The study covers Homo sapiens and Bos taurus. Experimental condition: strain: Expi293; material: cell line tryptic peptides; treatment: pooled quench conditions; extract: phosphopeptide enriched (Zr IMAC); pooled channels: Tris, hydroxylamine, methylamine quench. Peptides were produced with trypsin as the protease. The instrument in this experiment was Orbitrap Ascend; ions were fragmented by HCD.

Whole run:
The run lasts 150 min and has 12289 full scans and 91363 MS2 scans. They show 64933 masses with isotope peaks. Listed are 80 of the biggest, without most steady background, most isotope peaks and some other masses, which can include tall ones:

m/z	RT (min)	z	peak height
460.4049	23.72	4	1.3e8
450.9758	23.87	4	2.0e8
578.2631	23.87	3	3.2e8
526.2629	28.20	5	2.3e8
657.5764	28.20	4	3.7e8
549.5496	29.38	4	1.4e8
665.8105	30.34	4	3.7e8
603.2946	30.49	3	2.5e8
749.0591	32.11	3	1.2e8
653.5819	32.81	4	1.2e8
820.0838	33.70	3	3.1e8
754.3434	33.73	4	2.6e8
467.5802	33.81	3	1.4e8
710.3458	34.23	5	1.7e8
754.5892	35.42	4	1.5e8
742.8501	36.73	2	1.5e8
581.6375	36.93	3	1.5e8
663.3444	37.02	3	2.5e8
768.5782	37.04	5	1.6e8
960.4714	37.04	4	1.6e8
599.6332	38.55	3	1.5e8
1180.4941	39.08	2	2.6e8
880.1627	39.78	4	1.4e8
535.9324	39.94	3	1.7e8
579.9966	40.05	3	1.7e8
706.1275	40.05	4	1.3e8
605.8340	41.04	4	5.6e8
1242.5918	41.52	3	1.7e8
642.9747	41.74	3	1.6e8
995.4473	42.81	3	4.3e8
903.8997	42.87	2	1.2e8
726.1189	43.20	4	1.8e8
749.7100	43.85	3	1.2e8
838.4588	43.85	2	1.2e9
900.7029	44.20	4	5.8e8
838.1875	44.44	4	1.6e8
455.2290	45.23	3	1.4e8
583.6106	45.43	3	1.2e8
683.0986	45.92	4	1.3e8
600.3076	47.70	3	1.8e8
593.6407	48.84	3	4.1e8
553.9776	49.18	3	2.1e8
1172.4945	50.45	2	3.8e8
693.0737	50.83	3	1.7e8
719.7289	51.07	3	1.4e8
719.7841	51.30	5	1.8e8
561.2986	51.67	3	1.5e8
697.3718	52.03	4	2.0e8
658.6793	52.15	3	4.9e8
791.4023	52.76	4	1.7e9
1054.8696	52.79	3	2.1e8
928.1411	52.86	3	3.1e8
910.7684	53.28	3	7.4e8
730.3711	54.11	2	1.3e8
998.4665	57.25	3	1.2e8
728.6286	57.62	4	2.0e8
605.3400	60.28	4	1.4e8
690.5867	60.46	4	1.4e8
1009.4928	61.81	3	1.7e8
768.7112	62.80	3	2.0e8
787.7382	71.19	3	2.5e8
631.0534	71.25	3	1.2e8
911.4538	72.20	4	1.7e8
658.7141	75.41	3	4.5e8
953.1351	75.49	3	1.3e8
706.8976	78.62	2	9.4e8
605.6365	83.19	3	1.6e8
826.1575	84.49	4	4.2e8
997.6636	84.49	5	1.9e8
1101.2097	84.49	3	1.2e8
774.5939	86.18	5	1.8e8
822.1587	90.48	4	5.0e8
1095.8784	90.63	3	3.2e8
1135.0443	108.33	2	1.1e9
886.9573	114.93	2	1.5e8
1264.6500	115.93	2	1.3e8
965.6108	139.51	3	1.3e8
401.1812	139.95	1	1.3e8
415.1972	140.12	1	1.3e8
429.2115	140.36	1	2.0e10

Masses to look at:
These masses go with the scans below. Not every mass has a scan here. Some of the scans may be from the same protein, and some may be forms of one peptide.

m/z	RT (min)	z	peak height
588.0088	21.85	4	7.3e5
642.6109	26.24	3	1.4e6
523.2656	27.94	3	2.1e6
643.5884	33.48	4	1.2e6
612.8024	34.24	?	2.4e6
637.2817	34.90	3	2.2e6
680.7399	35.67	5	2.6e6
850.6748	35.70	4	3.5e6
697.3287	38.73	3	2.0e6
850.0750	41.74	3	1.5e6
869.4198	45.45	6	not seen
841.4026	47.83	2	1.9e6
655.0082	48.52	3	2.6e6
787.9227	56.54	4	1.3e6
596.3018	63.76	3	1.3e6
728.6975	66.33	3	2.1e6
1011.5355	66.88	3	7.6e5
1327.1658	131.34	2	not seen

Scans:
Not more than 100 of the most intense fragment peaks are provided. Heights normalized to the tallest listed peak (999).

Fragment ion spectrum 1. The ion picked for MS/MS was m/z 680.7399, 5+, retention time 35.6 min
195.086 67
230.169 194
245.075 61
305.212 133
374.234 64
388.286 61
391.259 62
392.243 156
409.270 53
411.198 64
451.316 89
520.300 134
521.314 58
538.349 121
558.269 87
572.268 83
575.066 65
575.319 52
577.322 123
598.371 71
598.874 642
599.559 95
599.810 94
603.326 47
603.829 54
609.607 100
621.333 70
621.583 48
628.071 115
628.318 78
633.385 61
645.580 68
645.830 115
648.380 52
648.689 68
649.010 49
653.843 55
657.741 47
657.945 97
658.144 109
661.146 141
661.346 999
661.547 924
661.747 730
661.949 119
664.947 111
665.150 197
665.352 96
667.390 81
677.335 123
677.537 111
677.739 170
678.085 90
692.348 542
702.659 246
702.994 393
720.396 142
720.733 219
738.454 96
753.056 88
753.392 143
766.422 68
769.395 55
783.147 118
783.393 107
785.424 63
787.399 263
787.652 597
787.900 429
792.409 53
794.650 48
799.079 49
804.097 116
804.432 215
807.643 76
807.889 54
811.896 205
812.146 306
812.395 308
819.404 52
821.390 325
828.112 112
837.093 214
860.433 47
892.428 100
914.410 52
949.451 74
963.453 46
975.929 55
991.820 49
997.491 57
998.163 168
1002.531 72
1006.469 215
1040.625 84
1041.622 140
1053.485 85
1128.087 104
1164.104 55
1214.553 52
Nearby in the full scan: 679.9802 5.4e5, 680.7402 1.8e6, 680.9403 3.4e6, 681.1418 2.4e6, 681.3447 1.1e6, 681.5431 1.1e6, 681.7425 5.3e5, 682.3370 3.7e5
Plausible peptides:
1. (tmtpro)-SQGDEAGGHGEDRPEPLS(ph)PK(tmtpro)ESK(tmtpro), probability 0.99
Source protein: Opioid growth factor receptor (OGFR, Q9NZT2)
Ions assigned: 305.212 -> whole tag, 392.243 -> b1, 451.316 -> y1, 520.300 -> b2, 538.349 -> y2, 572.268 -> b9++, 577.322 -> b3, 598.874 -> y5++, 609.607 -> b15+++, 633.385 -> y6-H3PO4++, 661.146 -> parent-H3PO4^5, 667.390 -> y3, 677.335 -> parent-NH3^5, 677.537 -> parent-NH3^5 13C, 677.739 -> parent-NH3^5 13C2, 692.348 -> b4, 738.454 -> y8-H3PO4++, 753.056 -> y14+++, 753.392 -> y14+++ 13C, 821.390 -> b5, 860.433 -> y18+++, 892.428 -> b6, 949.451 -> b7, 1006.469 -> b8, 1053.485 -> b18-H3PO4++

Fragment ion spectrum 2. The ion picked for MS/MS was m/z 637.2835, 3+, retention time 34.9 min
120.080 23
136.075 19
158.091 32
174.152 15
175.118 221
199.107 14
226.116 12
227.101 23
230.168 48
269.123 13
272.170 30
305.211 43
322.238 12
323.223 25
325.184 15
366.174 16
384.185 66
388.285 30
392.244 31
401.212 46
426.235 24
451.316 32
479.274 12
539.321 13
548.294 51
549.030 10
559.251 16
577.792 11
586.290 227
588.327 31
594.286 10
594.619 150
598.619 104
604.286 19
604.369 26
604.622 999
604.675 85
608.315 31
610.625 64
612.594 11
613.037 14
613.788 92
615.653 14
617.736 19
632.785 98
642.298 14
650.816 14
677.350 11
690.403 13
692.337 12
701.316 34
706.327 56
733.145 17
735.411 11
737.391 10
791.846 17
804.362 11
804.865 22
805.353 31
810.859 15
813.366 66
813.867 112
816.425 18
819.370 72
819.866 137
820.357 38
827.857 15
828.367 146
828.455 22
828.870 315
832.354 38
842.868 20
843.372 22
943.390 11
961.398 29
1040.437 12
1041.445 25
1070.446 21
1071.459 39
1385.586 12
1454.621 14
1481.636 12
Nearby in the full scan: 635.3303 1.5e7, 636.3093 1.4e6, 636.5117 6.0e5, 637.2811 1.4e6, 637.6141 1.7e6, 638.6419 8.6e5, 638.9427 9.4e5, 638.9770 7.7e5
Plausible peptides:
1. (tmtpro)-SSS(ph)FREMDGQPER, probability 0.98
Source protein: Tyrosine-protein kinase ABL1 (ABL1, P00519)
Ions assigned: 120.080 -> immonium F, 158.091 -> y1-NH3, 175.118 -> y1, 199.107 -> internal PE-CO, 226.116 -> internal QP, 227.101 -> internal PE, 305.211 -> whole tag, 384.185 -> y3-NH3, 392.244 -> b1, 401.212 -> y3, 426.235 -> b5-H3PO4++, 479.274 -> b2, 548.294 -> b3-H3PO4, 559.251 -> y9++, 586.290 -> y5, 604.622 -> parent-H3PO4+++, 613.788 -> b8-H3PO4++, 632.785 -> y10++, 642.298 -> b9-H3PO4++, 701.316 -> y6, 706.327 -> b10-H3PO4++, 819.370 -> b12-H3PO4++, 819.866 -> b12-H3PO4++ 13C, 832.354 -> y7, 943.390 -> y8-H2O, 961.398 -> y8

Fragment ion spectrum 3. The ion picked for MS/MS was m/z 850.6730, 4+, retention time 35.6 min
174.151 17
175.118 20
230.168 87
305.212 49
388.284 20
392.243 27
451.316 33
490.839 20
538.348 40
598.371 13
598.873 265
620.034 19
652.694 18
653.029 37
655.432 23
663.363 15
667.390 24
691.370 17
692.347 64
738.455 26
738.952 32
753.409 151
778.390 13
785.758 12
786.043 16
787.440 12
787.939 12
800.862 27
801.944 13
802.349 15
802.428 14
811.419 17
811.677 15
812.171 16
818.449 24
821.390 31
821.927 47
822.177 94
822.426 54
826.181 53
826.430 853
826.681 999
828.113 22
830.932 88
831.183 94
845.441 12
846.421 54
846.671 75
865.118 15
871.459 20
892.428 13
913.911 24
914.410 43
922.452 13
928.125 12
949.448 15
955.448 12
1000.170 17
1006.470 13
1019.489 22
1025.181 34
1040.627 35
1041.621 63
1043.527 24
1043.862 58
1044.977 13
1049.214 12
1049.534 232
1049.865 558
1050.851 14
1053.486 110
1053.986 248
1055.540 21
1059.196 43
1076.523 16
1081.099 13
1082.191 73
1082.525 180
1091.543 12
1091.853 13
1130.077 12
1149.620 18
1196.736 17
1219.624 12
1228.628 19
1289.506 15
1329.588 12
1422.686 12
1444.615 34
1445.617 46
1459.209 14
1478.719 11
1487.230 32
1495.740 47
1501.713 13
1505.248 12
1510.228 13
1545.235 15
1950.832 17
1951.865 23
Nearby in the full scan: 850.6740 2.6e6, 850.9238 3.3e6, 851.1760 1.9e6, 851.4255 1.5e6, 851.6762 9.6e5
The same neutral mass as scan 1, in a different charge state and at about the same time. The peaks in common include scan 1's b5, b6, b7, b8, y1, y2, y3 and y5++.
Plausible peptides:
1. (tmtpro)-SQGDEAGGHGEDRPEPLS(ph)PK(tmtpro)ESK(tmtpro), probability 0.99
Source protein: Opioid growth factor receptor (OGFR, Q9NZT2)
Ions assigned: 305.212 -> whole tag, 392.243 -> b1, 451.316 -> y1, 538.348 -> y2, 598.873 -> y5++, 652.694 -> y11+++, 653.029 -> y11+++ 13C, 667.390 -> y3, 692.347 -> b4, 738.455 -> y8-H3PO4++, 738.952 -> y8-H3PO4++ 13C, 787.440 -> y8++, 787.939 -> y8++ 13C, 800.862 -> b13++, 821.390 -> b5, 826.181 -> parent-H3PO4++++, 846.421 -> parent-NH3++++, 846.671 -> parent-NH3++++ 13C, 892.428 -> b6, 913.911 -> b15++, 914.410 -> b15++ 13C, 949.448 -> b7, 1006.470 -> b8, 1053.486 -> b18-H3PO4++, 1053.986 -> b18-H3PO4++ 13C, 1196.736 -> y5, 1329.588 -> b11, 1444.615 -> b12, 1445.617 -> b12 13C

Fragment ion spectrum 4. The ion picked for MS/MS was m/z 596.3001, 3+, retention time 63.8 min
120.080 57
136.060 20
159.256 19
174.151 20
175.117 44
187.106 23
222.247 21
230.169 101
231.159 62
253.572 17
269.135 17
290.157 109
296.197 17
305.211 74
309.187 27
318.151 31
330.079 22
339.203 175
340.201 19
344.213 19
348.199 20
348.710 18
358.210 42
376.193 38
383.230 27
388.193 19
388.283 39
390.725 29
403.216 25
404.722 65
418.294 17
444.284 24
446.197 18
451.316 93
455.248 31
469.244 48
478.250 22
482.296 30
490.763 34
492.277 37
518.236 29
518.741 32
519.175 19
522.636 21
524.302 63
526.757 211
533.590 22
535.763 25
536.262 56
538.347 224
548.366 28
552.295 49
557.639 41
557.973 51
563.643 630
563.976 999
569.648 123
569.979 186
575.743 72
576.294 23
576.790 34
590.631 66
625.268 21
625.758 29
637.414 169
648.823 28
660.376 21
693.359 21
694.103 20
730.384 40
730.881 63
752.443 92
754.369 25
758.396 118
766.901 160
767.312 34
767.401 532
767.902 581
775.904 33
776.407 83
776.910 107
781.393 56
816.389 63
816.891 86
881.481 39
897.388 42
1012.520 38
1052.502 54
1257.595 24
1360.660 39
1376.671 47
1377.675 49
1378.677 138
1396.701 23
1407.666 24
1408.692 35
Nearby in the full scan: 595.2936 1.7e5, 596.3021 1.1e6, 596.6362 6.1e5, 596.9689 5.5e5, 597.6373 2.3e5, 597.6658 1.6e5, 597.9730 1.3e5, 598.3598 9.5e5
Plausible peptides:
1. (tmtpro)-RFS(ph)MEDVSK(tmtpro), probability 0.99
Source protein: Cyclin-dependent kinase 18 (CDK18, Q07002)
Ions assigned: 120.080 -> immonium F, 231.159 -> b1++, 305.211 -> whole tag, 339.203 -> b3-H3PO4++, 388.193 -> b3++, 404.722 -> b4-H3PO4++, 451.316 -> y1, 469.244 -> b5-H3PO4++, 518.236 -> b5++, 518.741 -> b5++ 13C, 526.757 -> b6-H3PO4++, 538.347 -> y2, 563.643 -> parent-H3PO4+++, 563.976 -> parent-H3PO4+++ 13C, 575.743 -> b6++, 576.294 -> b7-H3PO4++, 590.631 -> parent-NH3+++, 637.414 -> y3, 752.443 -> y4, 881.481 -> y5, 1012.520 -> y6, 1052.502 -> b6-H3PO4

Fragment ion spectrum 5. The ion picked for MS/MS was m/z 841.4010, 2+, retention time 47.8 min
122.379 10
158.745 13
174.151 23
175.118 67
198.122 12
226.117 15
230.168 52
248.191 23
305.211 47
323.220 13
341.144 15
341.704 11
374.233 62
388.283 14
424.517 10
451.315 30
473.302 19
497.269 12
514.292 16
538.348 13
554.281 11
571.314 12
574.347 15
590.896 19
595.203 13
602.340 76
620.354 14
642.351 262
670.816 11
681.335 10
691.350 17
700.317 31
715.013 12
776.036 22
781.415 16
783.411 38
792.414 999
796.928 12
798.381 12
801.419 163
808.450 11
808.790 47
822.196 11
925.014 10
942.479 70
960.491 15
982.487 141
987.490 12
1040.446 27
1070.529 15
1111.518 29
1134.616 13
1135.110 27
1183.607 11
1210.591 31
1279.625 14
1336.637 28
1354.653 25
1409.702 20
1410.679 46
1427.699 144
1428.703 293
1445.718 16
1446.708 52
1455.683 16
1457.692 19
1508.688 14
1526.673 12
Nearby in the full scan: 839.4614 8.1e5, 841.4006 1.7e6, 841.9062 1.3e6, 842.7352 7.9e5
Plausible peptides:
1. (tmtpro)-S(ph)VEPQDAGPLER, probability 0.99
Source protein: Opioid growth factor receptor (OGFR, Q9NZT2)
Ions assigned: 175.118 -> y1, 198.122 -> internal PQ-CO, 226.117 -> internal PQ, 305.211 -> whole tag, 341.144 -> internal PQD, 473.302 -> b2-H3PO4, 497.269 -> y4-NH3, 514.292 -> y4, 554.281 -> y5-NH3, 571.314 -> y5, 602.340 -> b3-H3PO4, 642.351 -> y6, 700.317 -> b3, 792.414 -> parent-H3PO4++, 942.479 -> b6-H3PO4, 982.487 -> y9, 1040.446 -> b6, 1070.529 -> b8-H3PO4, 1111.518 -> y10, 1210.591 -> y11, 1409.702 -> b11-H3PO4

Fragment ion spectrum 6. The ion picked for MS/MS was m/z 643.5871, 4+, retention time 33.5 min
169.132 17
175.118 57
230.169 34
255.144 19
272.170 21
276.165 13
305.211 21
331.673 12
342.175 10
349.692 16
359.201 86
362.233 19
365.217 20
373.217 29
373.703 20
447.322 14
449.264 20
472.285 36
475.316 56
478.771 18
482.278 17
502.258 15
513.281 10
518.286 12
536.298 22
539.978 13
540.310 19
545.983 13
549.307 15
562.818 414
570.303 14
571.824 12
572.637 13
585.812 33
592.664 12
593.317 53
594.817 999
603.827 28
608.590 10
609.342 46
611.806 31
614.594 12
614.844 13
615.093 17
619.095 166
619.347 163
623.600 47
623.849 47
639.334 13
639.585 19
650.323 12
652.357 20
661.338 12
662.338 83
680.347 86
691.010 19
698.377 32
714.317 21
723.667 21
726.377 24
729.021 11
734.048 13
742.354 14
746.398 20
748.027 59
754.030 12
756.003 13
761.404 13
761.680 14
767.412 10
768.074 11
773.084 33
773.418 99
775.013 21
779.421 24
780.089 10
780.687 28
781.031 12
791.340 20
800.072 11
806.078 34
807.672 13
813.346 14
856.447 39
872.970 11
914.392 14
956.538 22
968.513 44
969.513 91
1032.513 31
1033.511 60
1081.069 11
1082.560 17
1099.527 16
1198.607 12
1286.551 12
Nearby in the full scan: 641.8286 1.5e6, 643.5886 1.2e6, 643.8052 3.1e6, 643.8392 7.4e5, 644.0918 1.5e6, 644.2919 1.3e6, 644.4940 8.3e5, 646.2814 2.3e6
Plausible peptides:
1. (tmtpro)-QRAS(ph)NK(tmtpro)VQDSAPVETPR, probability 0.90
Source protein: Heme oxygenase 1 (HMOX1, P09601)
Ions assigned: 175.118 -> y1, 255.144 -> y2-NH3, 272.170 -> y2, 305.211 -> whole tag, 349.692 -> y6++, 365.217 -> b4-H3PO4++, 373.217 -> y3, 502.258 -> y4, 572.637 -> b9+++, 619.095 -> parent-H3PO4++++, 619.347 -> parent-H3PO4++++ 13C, 639.334 -> parent-NH3++++, 639.585 -> parent-NH3++++ 13C, 698.377 -> y6, 856.447 -> y8, 872.970 -> y13++, 1099.527 -> y10, 1198.607 -> y11

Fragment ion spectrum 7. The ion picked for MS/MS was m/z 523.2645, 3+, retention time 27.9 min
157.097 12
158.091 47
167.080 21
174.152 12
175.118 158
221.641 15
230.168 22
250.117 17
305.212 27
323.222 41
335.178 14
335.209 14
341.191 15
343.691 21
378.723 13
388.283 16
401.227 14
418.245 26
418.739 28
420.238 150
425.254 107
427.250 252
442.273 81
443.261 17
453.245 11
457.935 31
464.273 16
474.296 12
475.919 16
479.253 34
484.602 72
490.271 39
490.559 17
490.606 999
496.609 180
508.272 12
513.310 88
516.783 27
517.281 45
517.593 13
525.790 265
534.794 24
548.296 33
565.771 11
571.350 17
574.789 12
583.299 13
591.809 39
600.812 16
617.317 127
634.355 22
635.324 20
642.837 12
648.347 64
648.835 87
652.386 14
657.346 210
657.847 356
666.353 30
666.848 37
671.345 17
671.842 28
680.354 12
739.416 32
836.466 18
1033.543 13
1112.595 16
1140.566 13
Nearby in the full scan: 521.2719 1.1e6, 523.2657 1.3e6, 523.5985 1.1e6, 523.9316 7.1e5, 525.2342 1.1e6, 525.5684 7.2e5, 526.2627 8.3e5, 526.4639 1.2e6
Plausible peptides:
1. (tmtpro)-DQS(ph)PSRAPGLR, probability 0.99
Source protein: Heme oxygenase 1 (HMOX1, P09601)
Ions assigned: 158.091 -> y1-NH3, 175.118 -> y1, 221.641 -> y4++, 305.212 -> whole tag, 335.209 -> y6++, 341.191 -> internal PSR, 378.723 -> y7++, 418.245 -> y8-H2O++, 418.739 -> y8-NH3++, 420.238 -> b1, 427.250 -> y8++, 442.273 -> y4, 479.253 -> b6-H3PO4++, 490.606 -> parent-H3PO4+++, 513.310 -> y5, 517.593 -> parent-NH3+++, 525.790 -> y10-H3PO4++, 548.296 -> b2, 565.771 -> y10-H2O++, 591.809 -> b9-H3PO4++, 617.317 -> b3-H3PO4, 648.347 -> b10-H3PO4++, 652.386 -> y6-NH3, 739.416 -> y7-NH3, 836.466 -> y8-NH3

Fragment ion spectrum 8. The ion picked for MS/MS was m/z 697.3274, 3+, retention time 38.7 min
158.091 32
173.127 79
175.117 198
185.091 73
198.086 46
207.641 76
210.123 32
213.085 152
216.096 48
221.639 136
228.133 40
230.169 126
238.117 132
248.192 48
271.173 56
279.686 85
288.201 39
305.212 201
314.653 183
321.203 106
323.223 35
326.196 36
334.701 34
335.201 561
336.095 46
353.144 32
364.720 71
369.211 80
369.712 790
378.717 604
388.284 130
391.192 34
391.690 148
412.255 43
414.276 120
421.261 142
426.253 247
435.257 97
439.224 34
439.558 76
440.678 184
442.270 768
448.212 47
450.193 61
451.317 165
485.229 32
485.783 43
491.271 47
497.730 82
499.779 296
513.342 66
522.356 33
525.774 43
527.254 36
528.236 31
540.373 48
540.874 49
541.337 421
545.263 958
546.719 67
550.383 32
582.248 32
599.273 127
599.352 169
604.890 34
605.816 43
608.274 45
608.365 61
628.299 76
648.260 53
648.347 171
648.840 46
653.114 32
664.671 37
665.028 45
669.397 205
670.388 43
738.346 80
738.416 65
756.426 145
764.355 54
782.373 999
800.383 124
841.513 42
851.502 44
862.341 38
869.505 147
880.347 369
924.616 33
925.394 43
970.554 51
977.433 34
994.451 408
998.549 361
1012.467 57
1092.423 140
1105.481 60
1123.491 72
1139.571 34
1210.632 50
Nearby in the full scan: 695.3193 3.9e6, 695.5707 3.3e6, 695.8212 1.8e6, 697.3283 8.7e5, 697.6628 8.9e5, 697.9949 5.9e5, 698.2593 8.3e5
Plausible peptides:
1. (tmtpro)-HVQSLEPDPGT(ph)PGSER, probability 0.99
Source protein: ADP-ribosylhydrolase ARH3 (ADPRS, Q9NX46)
Ions assigned: 158.091 -> y1-NH3, 175.117 -> y1, 185.091 -> internal PD-CO, 213.085 -> internal PD, 216.096 -> y4-NH3++, 221.639 -> b1++, 228.133 -> internal VQ, 271.173 -> b2++, 305.212 -> whole tag, 314.653 -> y6-H3PO4++, 326.196 -> b3-H2O++, 335.201 -> b3++, 336.095 -> internal PGT(ph), 369.712 -> b4-H2O++, 378.717 -> b4++, 391.192 -> y3, 391.690 -> y8-H3PO4++, 414.276 -> a1, 426.253 -> b5-H2O++, 435.257 -> b5++, 440.678 -> y8++, 442.270 -> b1, 448.212 -> y4, 491.271 -> b6-NH3++, 497.730 -> y10-H3PO4++, 499.779 -> b6++, 513.342 -> a2, 527.254 -> y5-H2O, 528.236 -> y5-NH3, 541.337 -> b2, 545.263 -> y5, 546.719 -> y10++, 605.816 -> b8++, 628.299 -> y6-H3PO4, 664.671 -> parent-H3PO4+++, 669.397 -> b3, 738.416 -> b4-H2O, 756.426 -> b4, 764.355 -> b11-H2O++, 782.373 -> y8-H3PO4, 841.513 -> a5, 851.502 -> b5-H2O, 862.341 -> y8-H2O, 869.505 -> b5, 880.347 -> y8, 970.554 -> a6, 994.451 -> y10-H3PO4, 998.549 -> b6, 1092.423 -> y10, 1123.491 -> y11-H3PO4, 1210.632 -> b8

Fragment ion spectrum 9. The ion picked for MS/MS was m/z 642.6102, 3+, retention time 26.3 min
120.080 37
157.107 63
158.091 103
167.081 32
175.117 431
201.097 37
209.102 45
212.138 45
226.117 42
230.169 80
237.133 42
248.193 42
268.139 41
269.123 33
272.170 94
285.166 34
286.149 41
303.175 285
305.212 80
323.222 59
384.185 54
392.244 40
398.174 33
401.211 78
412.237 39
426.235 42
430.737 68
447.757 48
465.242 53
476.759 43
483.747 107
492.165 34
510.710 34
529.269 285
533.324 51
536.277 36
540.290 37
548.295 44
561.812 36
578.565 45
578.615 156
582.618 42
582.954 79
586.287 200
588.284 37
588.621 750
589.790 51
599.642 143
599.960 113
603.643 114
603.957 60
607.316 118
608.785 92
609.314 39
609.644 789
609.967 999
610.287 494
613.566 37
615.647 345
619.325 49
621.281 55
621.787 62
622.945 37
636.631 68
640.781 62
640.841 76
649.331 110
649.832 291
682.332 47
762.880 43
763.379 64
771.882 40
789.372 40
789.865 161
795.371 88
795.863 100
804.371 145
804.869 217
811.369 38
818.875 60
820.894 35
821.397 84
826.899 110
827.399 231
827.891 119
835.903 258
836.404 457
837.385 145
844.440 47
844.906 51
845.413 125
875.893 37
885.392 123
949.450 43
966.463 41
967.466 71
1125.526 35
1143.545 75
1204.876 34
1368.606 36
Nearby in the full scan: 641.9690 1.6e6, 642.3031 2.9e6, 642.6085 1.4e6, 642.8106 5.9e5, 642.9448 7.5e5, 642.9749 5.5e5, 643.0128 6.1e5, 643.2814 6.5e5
Against scan 2, this peptide measures about 15.98 Da heavier. Recurring here: that scan's b1, y1, y3 and y5. Moved by the same mass, divided by the ion's charge: that scan's y10++ to 640.781.
Plausible peptides:
1. (tmtpro)-SSS(ph)FREM(ox)DGQPER, probability 0.50
2. (tmtpro)-SS(ph)SFREM(ox)DGQPER, probability 0.45
Source protein: Tyrosine-protein kinase ABL1 (ABL1, P00519)
Ions assigned for the first candidate: 120.080 -> immonium F, 157.107 -> y1-H2O, 158.091 -> y1-NH3, 175.117 -> y1, 286.149 -> y2-H2O, 305.212 -> whole tag, 384.185 -> y3-NH3, 392.244 -> b1, 401.211 -> y3, 426.235 -> b5-H3PO4++, 529.269 -> y4, 548.295 -> b3-H3PO4, 586.287 -> y5, 608.785 -> y10-CH4SO++, 621.281 -> parent-CH4SO+++, 621.787 -> b8-H3PO4++, 640.781 -> y10++, 949.450 -> b5

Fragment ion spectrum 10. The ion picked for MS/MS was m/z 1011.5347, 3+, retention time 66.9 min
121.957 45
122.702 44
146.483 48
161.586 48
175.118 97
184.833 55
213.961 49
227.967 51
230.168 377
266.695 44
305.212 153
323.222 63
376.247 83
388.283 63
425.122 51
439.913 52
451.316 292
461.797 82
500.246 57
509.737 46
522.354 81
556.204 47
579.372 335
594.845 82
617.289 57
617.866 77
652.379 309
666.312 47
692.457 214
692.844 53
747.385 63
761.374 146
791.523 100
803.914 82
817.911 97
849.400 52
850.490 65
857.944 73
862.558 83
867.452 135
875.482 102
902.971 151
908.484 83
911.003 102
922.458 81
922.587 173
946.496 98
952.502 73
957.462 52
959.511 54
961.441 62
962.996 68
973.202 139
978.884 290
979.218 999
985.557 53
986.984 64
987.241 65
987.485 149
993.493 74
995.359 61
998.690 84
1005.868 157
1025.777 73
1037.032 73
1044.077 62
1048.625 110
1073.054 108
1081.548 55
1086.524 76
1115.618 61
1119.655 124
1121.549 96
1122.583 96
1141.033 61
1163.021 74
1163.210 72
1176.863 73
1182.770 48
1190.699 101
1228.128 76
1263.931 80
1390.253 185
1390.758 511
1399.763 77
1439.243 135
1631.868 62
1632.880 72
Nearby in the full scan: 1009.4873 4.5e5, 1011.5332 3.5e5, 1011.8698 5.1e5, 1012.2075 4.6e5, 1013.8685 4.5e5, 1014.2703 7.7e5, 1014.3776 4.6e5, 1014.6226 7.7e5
Plausible peptides:
1. (tmtpro)-AGGK(tmtpro)PSQS(ph)PSQEAAGEAVLGAK(tmtpro), probability 0.95
Source protein: Tyrosine-protein kinase ABL1 (ABL1, P00519)
Ions assigned: 305.212 -> whole tag, 376.247 -> b1, 451.316 -> y1, 461.797 -> b4++, 522.354 -> y2, 579.372 -> y3, 617.866 -> b7++, 652.379 -> b8-H3PO4++, 692.457 -> y4, 692.844 -> b8-NH3++, 791.523 -> y5, 862.558 -> y6, 867.452 -> y20+++, 908.484 -> b13-H3PO4++, 922.587 -> b4, 978.884 -> parent-H3PO4+++, 1005.868 -> parent-NH3+++, 1037.032 -> b16-H3PO4++, 1048.625 -> y8, 1119.655 -> y9, 1121.549 -> b17++, 1190.699 -> y10, 1631.868 -> y14, 1632.880 -> y14 13C

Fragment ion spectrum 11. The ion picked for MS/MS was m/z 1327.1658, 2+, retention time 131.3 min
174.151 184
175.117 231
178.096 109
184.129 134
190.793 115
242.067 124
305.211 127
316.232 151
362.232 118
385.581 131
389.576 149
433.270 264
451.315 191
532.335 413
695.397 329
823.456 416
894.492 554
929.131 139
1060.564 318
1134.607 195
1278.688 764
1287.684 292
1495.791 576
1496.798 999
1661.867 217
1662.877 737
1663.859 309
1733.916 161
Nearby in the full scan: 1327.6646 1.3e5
Plausible peptides:
1. (tmtpro)-GAVYQAPS(ph)PPPAPVGLGSMAVFR, probability 0.90
Source protein: Isoform 2 of Bifunctional coenzyme A synthase (COASY, Q13057-2)
Ions assigned: 175.117 -> y1, 305.211 -> whole tag, 362.232 -> b1, 433.270 -> b2, 532.335 -> b3, 695.397 -> b4, 823.456 -> b5, 894.492 -> b6, 1060.564 -> b8-H3PO4, 1495.791 -> y15, 1496.798 -> y15 13C, 1661.867 -> y17-H3PO4

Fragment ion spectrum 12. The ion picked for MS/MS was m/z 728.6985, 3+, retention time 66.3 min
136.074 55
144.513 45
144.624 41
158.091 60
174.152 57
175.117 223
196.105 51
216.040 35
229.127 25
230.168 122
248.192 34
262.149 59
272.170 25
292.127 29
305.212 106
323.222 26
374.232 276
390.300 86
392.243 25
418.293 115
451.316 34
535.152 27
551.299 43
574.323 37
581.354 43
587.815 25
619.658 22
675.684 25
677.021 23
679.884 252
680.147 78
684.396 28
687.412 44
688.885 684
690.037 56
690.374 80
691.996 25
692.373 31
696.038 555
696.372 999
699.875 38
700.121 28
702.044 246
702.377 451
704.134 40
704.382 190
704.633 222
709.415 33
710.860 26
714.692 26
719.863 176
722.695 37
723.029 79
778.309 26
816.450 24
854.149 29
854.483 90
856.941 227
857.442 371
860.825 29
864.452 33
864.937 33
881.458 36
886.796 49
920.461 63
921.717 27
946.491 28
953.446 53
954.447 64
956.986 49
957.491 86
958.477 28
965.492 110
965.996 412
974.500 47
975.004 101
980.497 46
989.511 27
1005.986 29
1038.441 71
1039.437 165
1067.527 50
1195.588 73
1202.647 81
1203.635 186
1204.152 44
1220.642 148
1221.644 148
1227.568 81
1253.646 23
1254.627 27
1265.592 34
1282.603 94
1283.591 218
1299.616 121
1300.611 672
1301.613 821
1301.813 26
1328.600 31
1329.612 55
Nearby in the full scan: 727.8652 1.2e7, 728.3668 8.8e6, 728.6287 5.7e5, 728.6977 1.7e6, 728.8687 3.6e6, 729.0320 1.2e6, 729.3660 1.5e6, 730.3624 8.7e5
Plausible peptides:
1. (tmtpro)-S(ph)PGNLTEREELAGSLAR, probability 0.70
2. (tmtpro)-SPGNLT(ph)EREELAGSLAR, probability 0.05
3. something unlisted, probability 0.25
Source protein: Sharpin (SHARPIN, Q9H0F6), if the peptide is right
Ions assigned for the first candidate: 158.091 -> y1-NH3, 175.117 -> y1, 229.127 -> y2-NH3, 305.212 -> whole tag, 551.299 -> y10++, 574.323 -> y6, 687.412 -> y7, 696.038 -> parent-H3PO4+++, 696.372 -> parent-H3PO4+++ 13C, 722.695 -> parent-H2O+++, 723.029 -> parent-NH3+++, 816.450 -> y8, 856.941 -> y16++, 857.442 -> y16++ 13C, 954.447 -> b6

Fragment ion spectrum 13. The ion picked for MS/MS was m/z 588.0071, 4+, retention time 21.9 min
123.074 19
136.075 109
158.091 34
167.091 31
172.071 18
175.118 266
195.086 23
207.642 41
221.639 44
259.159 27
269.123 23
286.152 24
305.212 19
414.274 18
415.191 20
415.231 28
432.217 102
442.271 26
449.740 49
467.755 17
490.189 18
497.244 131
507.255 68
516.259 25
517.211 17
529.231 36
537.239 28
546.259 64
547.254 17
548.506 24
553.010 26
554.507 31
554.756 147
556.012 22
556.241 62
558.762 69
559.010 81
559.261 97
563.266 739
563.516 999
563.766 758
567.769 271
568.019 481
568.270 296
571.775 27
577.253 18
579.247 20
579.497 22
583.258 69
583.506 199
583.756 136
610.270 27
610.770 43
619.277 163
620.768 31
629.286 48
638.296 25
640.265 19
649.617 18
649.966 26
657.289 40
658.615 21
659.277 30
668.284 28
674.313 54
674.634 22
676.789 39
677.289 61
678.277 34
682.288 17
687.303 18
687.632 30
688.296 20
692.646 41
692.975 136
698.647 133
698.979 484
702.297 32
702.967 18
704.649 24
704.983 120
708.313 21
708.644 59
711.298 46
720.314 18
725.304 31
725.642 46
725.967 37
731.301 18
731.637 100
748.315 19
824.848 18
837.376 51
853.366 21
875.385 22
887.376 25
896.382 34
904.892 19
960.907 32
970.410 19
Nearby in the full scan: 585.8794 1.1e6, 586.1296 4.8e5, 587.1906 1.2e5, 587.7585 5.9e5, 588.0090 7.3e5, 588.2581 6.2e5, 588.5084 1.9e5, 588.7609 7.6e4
Plausible peptides:
1. (tmtpro)-HSGSRS(ph)DEDRYQNGAER selected as M+1, probability 0.75
2. (tmtpro)-HS(ph)GSRSDEDRYQNGAER selected as M+1, probability 0.15
3. (tmtpro)-HSGS(ph)RSDEDRYQNGAER selected as M+1, probability 0.05
Source protein: Pre-mRNA-splicing factor CWC22 homolog (CWC22, Q9HCG8)
Ions assigned for the first candidate: 136.075 -> immonium Y, 158.091 -> y1-NH3, 175.118 -> y1, 221.639 -> b1++, 286.152 -> y2-H2O, 305.212 -> whole tag, 414.274 -> a1, 415.191 -> y4-NH3, 415.231 -> b5++, 432.217 -> y4, 442.271 -> b1, 449.740 -> b6-H3PO4++, 497.244 -> y8++, 507.255 -> b7-H3PO4++, 529.231 -> y5-NH3, 546.259 -> y5, 554.756 -> y9++, 556.241 -> b7++, 563.266 -> parent-H3PO4++++, 563.516 -> parent-H3PO4++++ 13C, 563.766 -> parent-H3PO4++++ 13C2, 571.775 -> b8-H3PO4++, 583.258 -> parent-H2O++++, 583.506 -> parent-NH3++++, 583.756 -> parent-NH3++++ 13C, 610.270 -> y10-H2O++, 610.770 -> y10-NH3++, 619.277 -> y10++, 620.768 -> b8++, 629.286 -> b9-H3PO4++, 657.289 -> y6-NH3, 658.615 -> b14+++, 668.284 -> y11-NH3++, 674.313 -> y6, 676.789 -> y11++, 677.289 -> y11++ 13C, 678.277 -> b9++, 682.288 -> b15+++, 711.298 -> y12-H3PO4++, 725.304 -> b16+++, 725.642 -> b16+++ 13C, 837.376 -> y7, 904.892 -> y16-H3PO4++

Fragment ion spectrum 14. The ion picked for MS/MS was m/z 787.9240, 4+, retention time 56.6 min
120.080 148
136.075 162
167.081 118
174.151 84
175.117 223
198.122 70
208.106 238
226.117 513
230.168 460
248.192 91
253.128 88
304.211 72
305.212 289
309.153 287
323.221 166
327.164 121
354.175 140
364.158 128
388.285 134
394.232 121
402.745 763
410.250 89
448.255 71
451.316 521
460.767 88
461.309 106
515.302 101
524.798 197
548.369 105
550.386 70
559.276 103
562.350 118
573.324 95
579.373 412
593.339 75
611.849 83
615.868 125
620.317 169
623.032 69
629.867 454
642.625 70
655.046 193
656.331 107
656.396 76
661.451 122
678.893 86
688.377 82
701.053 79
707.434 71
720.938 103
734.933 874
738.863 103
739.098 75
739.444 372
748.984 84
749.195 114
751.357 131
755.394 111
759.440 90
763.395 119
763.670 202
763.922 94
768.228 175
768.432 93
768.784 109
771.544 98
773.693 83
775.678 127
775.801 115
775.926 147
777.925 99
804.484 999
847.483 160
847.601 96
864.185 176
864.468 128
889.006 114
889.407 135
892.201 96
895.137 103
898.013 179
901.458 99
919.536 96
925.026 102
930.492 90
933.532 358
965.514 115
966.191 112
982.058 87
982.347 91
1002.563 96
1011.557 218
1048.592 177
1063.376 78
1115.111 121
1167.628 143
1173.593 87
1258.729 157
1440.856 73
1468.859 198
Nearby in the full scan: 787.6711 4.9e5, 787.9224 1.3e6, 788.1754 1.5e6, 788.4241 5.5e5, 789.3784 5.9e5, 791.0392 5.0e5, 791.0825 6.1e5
Plausible peptides:
1. (tmtpro)-RPGHPAQPLPLPQTASS(ph)PQPQQK(tmtpro), probability 0.80
2. (tmtpro)-RPGHPAQPLPLPQTAS(ph)SPQPQQK(tmtpro), probability 0.15
Source protein: PH domain leucine-rich repeat-containing protein phosphatase 1 (PHLPP1, O60346)
Ions assigned for the first candidate: 198.122 -> internal QP-CO, 226.117 -> internal QP, 305.212 -> whole tag, 309.153 -> internal PQT-H2O, 327.164 -> internal PQT, 354.175 -> internal QPQ, 394.232 -> y4-NH3++, 402.745 -> y4++, 451.316 -> y1, 460.767 -> b6++, 461.309 -> b1, 515.302 -> y6++, 524.798 -> b7++, 562.350 -> y2-NH3, 573.324 -> b8++, 579.373 -> y2, 629.867 -> b9++, 707.434 -> y3, 734.933 -> b11++, 804.484 -> y4, 847.483 -> b13++, 889.006 -> b14-H2O++, 898.013 -> b14++, 925.026 -> b15-NH3++, 933.532 -> b15++, 1011.557 -> b17-H3PO4++, 1048.592 -> b7, 1258.729 -> b9, 1440.856 -> a11, 1468.859 -> b11

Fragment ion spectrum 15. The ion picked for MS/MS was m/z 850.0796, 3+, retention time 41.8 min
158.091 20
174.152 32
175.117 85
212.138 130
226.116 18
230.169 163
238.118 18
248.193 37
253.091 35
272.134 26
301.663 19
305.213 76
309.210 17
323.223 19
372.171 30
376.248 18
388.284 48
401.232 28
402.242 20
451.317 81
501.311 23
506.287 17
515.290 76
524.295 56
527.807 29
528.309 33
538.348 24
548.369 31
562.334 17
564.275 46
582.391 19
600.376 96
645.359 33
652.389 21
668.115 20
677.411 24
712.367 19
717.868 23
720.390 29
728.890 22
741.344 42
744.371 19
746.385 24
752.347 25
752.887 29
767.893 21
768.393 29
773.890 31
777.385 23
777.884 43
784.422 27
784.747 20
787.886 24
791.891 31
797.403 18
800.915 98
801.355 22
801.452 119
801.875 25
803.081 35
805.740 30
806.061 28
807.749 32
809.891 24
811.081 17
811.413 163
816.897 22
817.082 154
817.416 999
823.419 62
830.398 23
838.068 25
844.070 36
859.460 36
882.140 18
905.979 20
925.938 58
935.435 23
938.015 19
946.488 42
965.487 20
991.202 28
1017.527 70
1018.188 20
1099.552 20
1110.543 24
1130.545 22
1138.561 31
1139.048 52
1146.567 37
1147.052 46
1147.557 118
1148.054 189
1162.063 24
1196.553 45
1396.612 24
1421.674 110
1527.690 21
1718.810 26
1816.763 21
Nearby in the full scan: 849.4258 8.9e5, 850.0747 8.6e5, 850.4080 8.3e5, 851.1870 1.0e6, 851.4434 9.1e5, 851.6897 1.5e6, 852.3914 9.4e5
Plausible peptides:
1. (tmtpro)-RRDS(ph)LDSSTEASGSDVVLGGR, probability 0.99
Source protein: TBC1 domain family member 30 (TBC1D30, Q9Y2I9)
Ions assigned: 158.091 -> y1-NH3, 175.117 -> y1, 272.134 -> y3-NH3, 305.213 -> whole tag, 309.210 -> b2++, 401.232 -> b4-H3PO4++, 402.242 -> y4, 501.311 -> y5, 515.290 -> b6-H3PO4++, 564.275 -> b6++, 600.376 -> y6, 752.887 -> b11-H3PO4++, 784.422 -> y8-H2O, 801.452 -> b4-H3PO4, 801.875 -> b11++, 816.897 -> y17-NH3++, 817.416 -> parent-H3PO4+++, 844.070 -> parent-H2O+++, 859.460 -> y9, 925.938 -> b15-H3PO4++, 946.488 -> y10, 1017.527 -> y11, 1130.545 -> b18++, 1138.561 -> b20-H3PO4++, 1146.567 -> y12, 1196.553 -> b7-H2O, 1421.674 -> y15, 1718.810 -> y18-H3PO4, 1816.763 -> y18

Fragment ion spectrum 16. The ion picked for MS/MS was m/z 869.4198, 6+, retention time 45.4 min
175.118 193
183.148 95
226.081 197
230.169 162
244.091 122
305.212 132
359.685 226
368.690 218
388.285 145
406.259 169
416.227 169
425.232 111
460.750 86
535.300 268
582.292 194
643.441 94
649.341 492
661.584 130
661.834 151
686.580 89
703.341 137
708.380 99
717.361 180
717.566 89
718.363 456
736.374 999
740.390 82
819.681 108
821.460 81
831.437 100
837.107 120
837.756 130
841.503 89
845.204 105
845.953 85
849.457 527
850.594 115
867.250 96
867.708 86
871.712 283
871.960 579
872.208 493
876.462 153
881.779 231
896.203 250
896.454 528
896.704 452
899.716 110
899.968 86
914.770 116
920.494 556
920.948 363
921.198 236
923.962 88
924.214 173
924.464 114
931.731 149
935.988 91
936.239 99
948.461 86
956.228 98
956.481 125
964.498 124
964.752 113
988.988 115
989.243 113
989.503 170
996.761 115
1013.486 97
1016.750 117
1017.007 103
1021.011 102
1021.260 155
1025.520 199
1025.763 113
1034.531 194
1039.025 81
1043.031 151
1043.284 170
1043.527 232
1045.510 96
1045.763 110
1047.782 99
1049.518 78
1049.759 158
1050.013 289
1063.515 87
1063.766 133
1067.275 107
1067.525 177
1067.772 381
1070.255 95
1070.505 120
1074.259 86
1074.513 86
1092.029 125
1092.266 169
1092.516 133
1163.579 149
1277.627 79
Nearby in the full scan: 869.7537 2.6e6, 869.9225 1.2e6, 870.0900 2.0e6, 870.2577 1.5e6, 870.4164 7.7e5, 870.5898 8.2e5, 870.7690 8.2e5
Plausible peptides:
1. (tmtpro)-TDPYSC(cam)SLC(cam)PFSPTDPGWPAFMRINPLLDWTYRDIWDFLR selected as M+1, probability 0.55
2. something unlisted, probability 0.45
Source protein: FAD synthase (FLAD1, Q8NFF5), if the peptide is right
Ions assigned: 175.118 -> y1, 305.212 -> whole tag, 359.685 -> y5-H2O++, 368.690 -> y5++, 406.259 -> b1, 416.227 -> y6-H2O++, 425.232 -> y6++, 718.363 -> y5-H2O, 736.374 -> y5, 849.457 -> y6, 956.481 -> y14++

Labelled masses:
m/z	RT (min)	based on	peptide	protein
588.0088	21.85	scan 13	(tmtpro)-HSGSRS(ph)DEDRYQNGAER selected as M+1 (site uncertain)	CWC22
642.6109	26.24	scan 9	(tmtpro)-SSS(ph)FREM(ox)DGQPER (site uncertain)	ABL1
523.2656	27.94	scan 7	(tmtpro)-DQS(ph)PSRAPGLR	HMOX1
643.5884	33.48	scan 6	(tmtpro)-QRAS(ph)NK(tmtpro)VQDSAPVETPR	HMOX1
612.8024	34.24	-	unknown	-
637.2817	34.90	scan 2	(tmtpro)-SSS(ph)FREMDGQPER	ABL1
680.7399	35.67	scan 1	(tmtpro)-SQGDEAGGHGEDRPEPLS(ph)PK(tmtpro)ESK(tmtpro)	OGFR
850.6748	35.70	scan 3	(tmtpro)-SQGDEAGGHGEDRPEPLS(ph)PK(tmtpro)ESK(tmtpro)	OGFR
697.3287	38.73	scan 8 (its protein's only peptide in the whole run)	(tmtpro)-HVQSLEPDPGT(ph)PGSER	ADPRS (rests on one peptide)
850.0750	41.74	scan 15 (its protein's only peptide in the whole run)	(tmtpro)-RRDS(ph)LDSSTEASGSDVVLGGR	TBC1D30 (rests on one peptide)
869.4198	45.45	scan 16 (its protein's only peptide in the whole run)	(tmtpro)-TDPYSC(cam)SLC(cam)PFSPTDPGWPAFMRINPLLDWTYRDIWDFLR selected as M+1 (uncertain)	FLAD1, if the peptide is right (rests on one peptide)
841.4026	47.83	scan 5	(tmtpro)-S(ph)VEPQDAGPLER	OGFR
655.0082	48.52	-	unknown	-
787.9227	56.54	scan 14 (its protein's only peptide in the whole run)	(tmtpro)-RPGHPAQPLPLPQTASS(ph)PQPQQK(tmtpro) (site uncertain)	PHLPP1 (rests on one peptide)
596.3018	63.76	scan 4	(tmtpro)-RFS(ph)MEDVSK(tmtpro)	CDK18
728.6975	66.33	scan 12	(tmtpro)-S(ph)PGNLTEREELAGSLAR (uncertain)	SHARPIN, if the peptide is right
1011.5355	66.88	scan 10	(tmtpro)-AGGK(tmtpro)PSQS(ph)PSQEAAGEAVLGAK(tmtpro)	ABL1
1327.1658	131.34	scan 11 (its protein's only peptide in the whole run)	(tmtpro)-GAVYQAPS(ph)PPPAPVGLGSMAVFR	COASY (rests on one peptide)

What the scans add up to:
- Scans 1, 3 and 5: 2 peptides of Opioid growth factor receptor (OGFR, Q9NZT2). These scans cover residues 349-383 of its 677 residues.
- Scans 2, 9 and 10: 2 peptides of Tyrosine-protein kinase ABL1 (ABL1, P00519). These scans cover residues 618-630 and 910-931 of its 1130 residues.
- Scans 6 and 7: 2 peptides of Heme oxygenase 1 (HMOX1, P09601). These scans cover residues 227-254 of its 288 residues.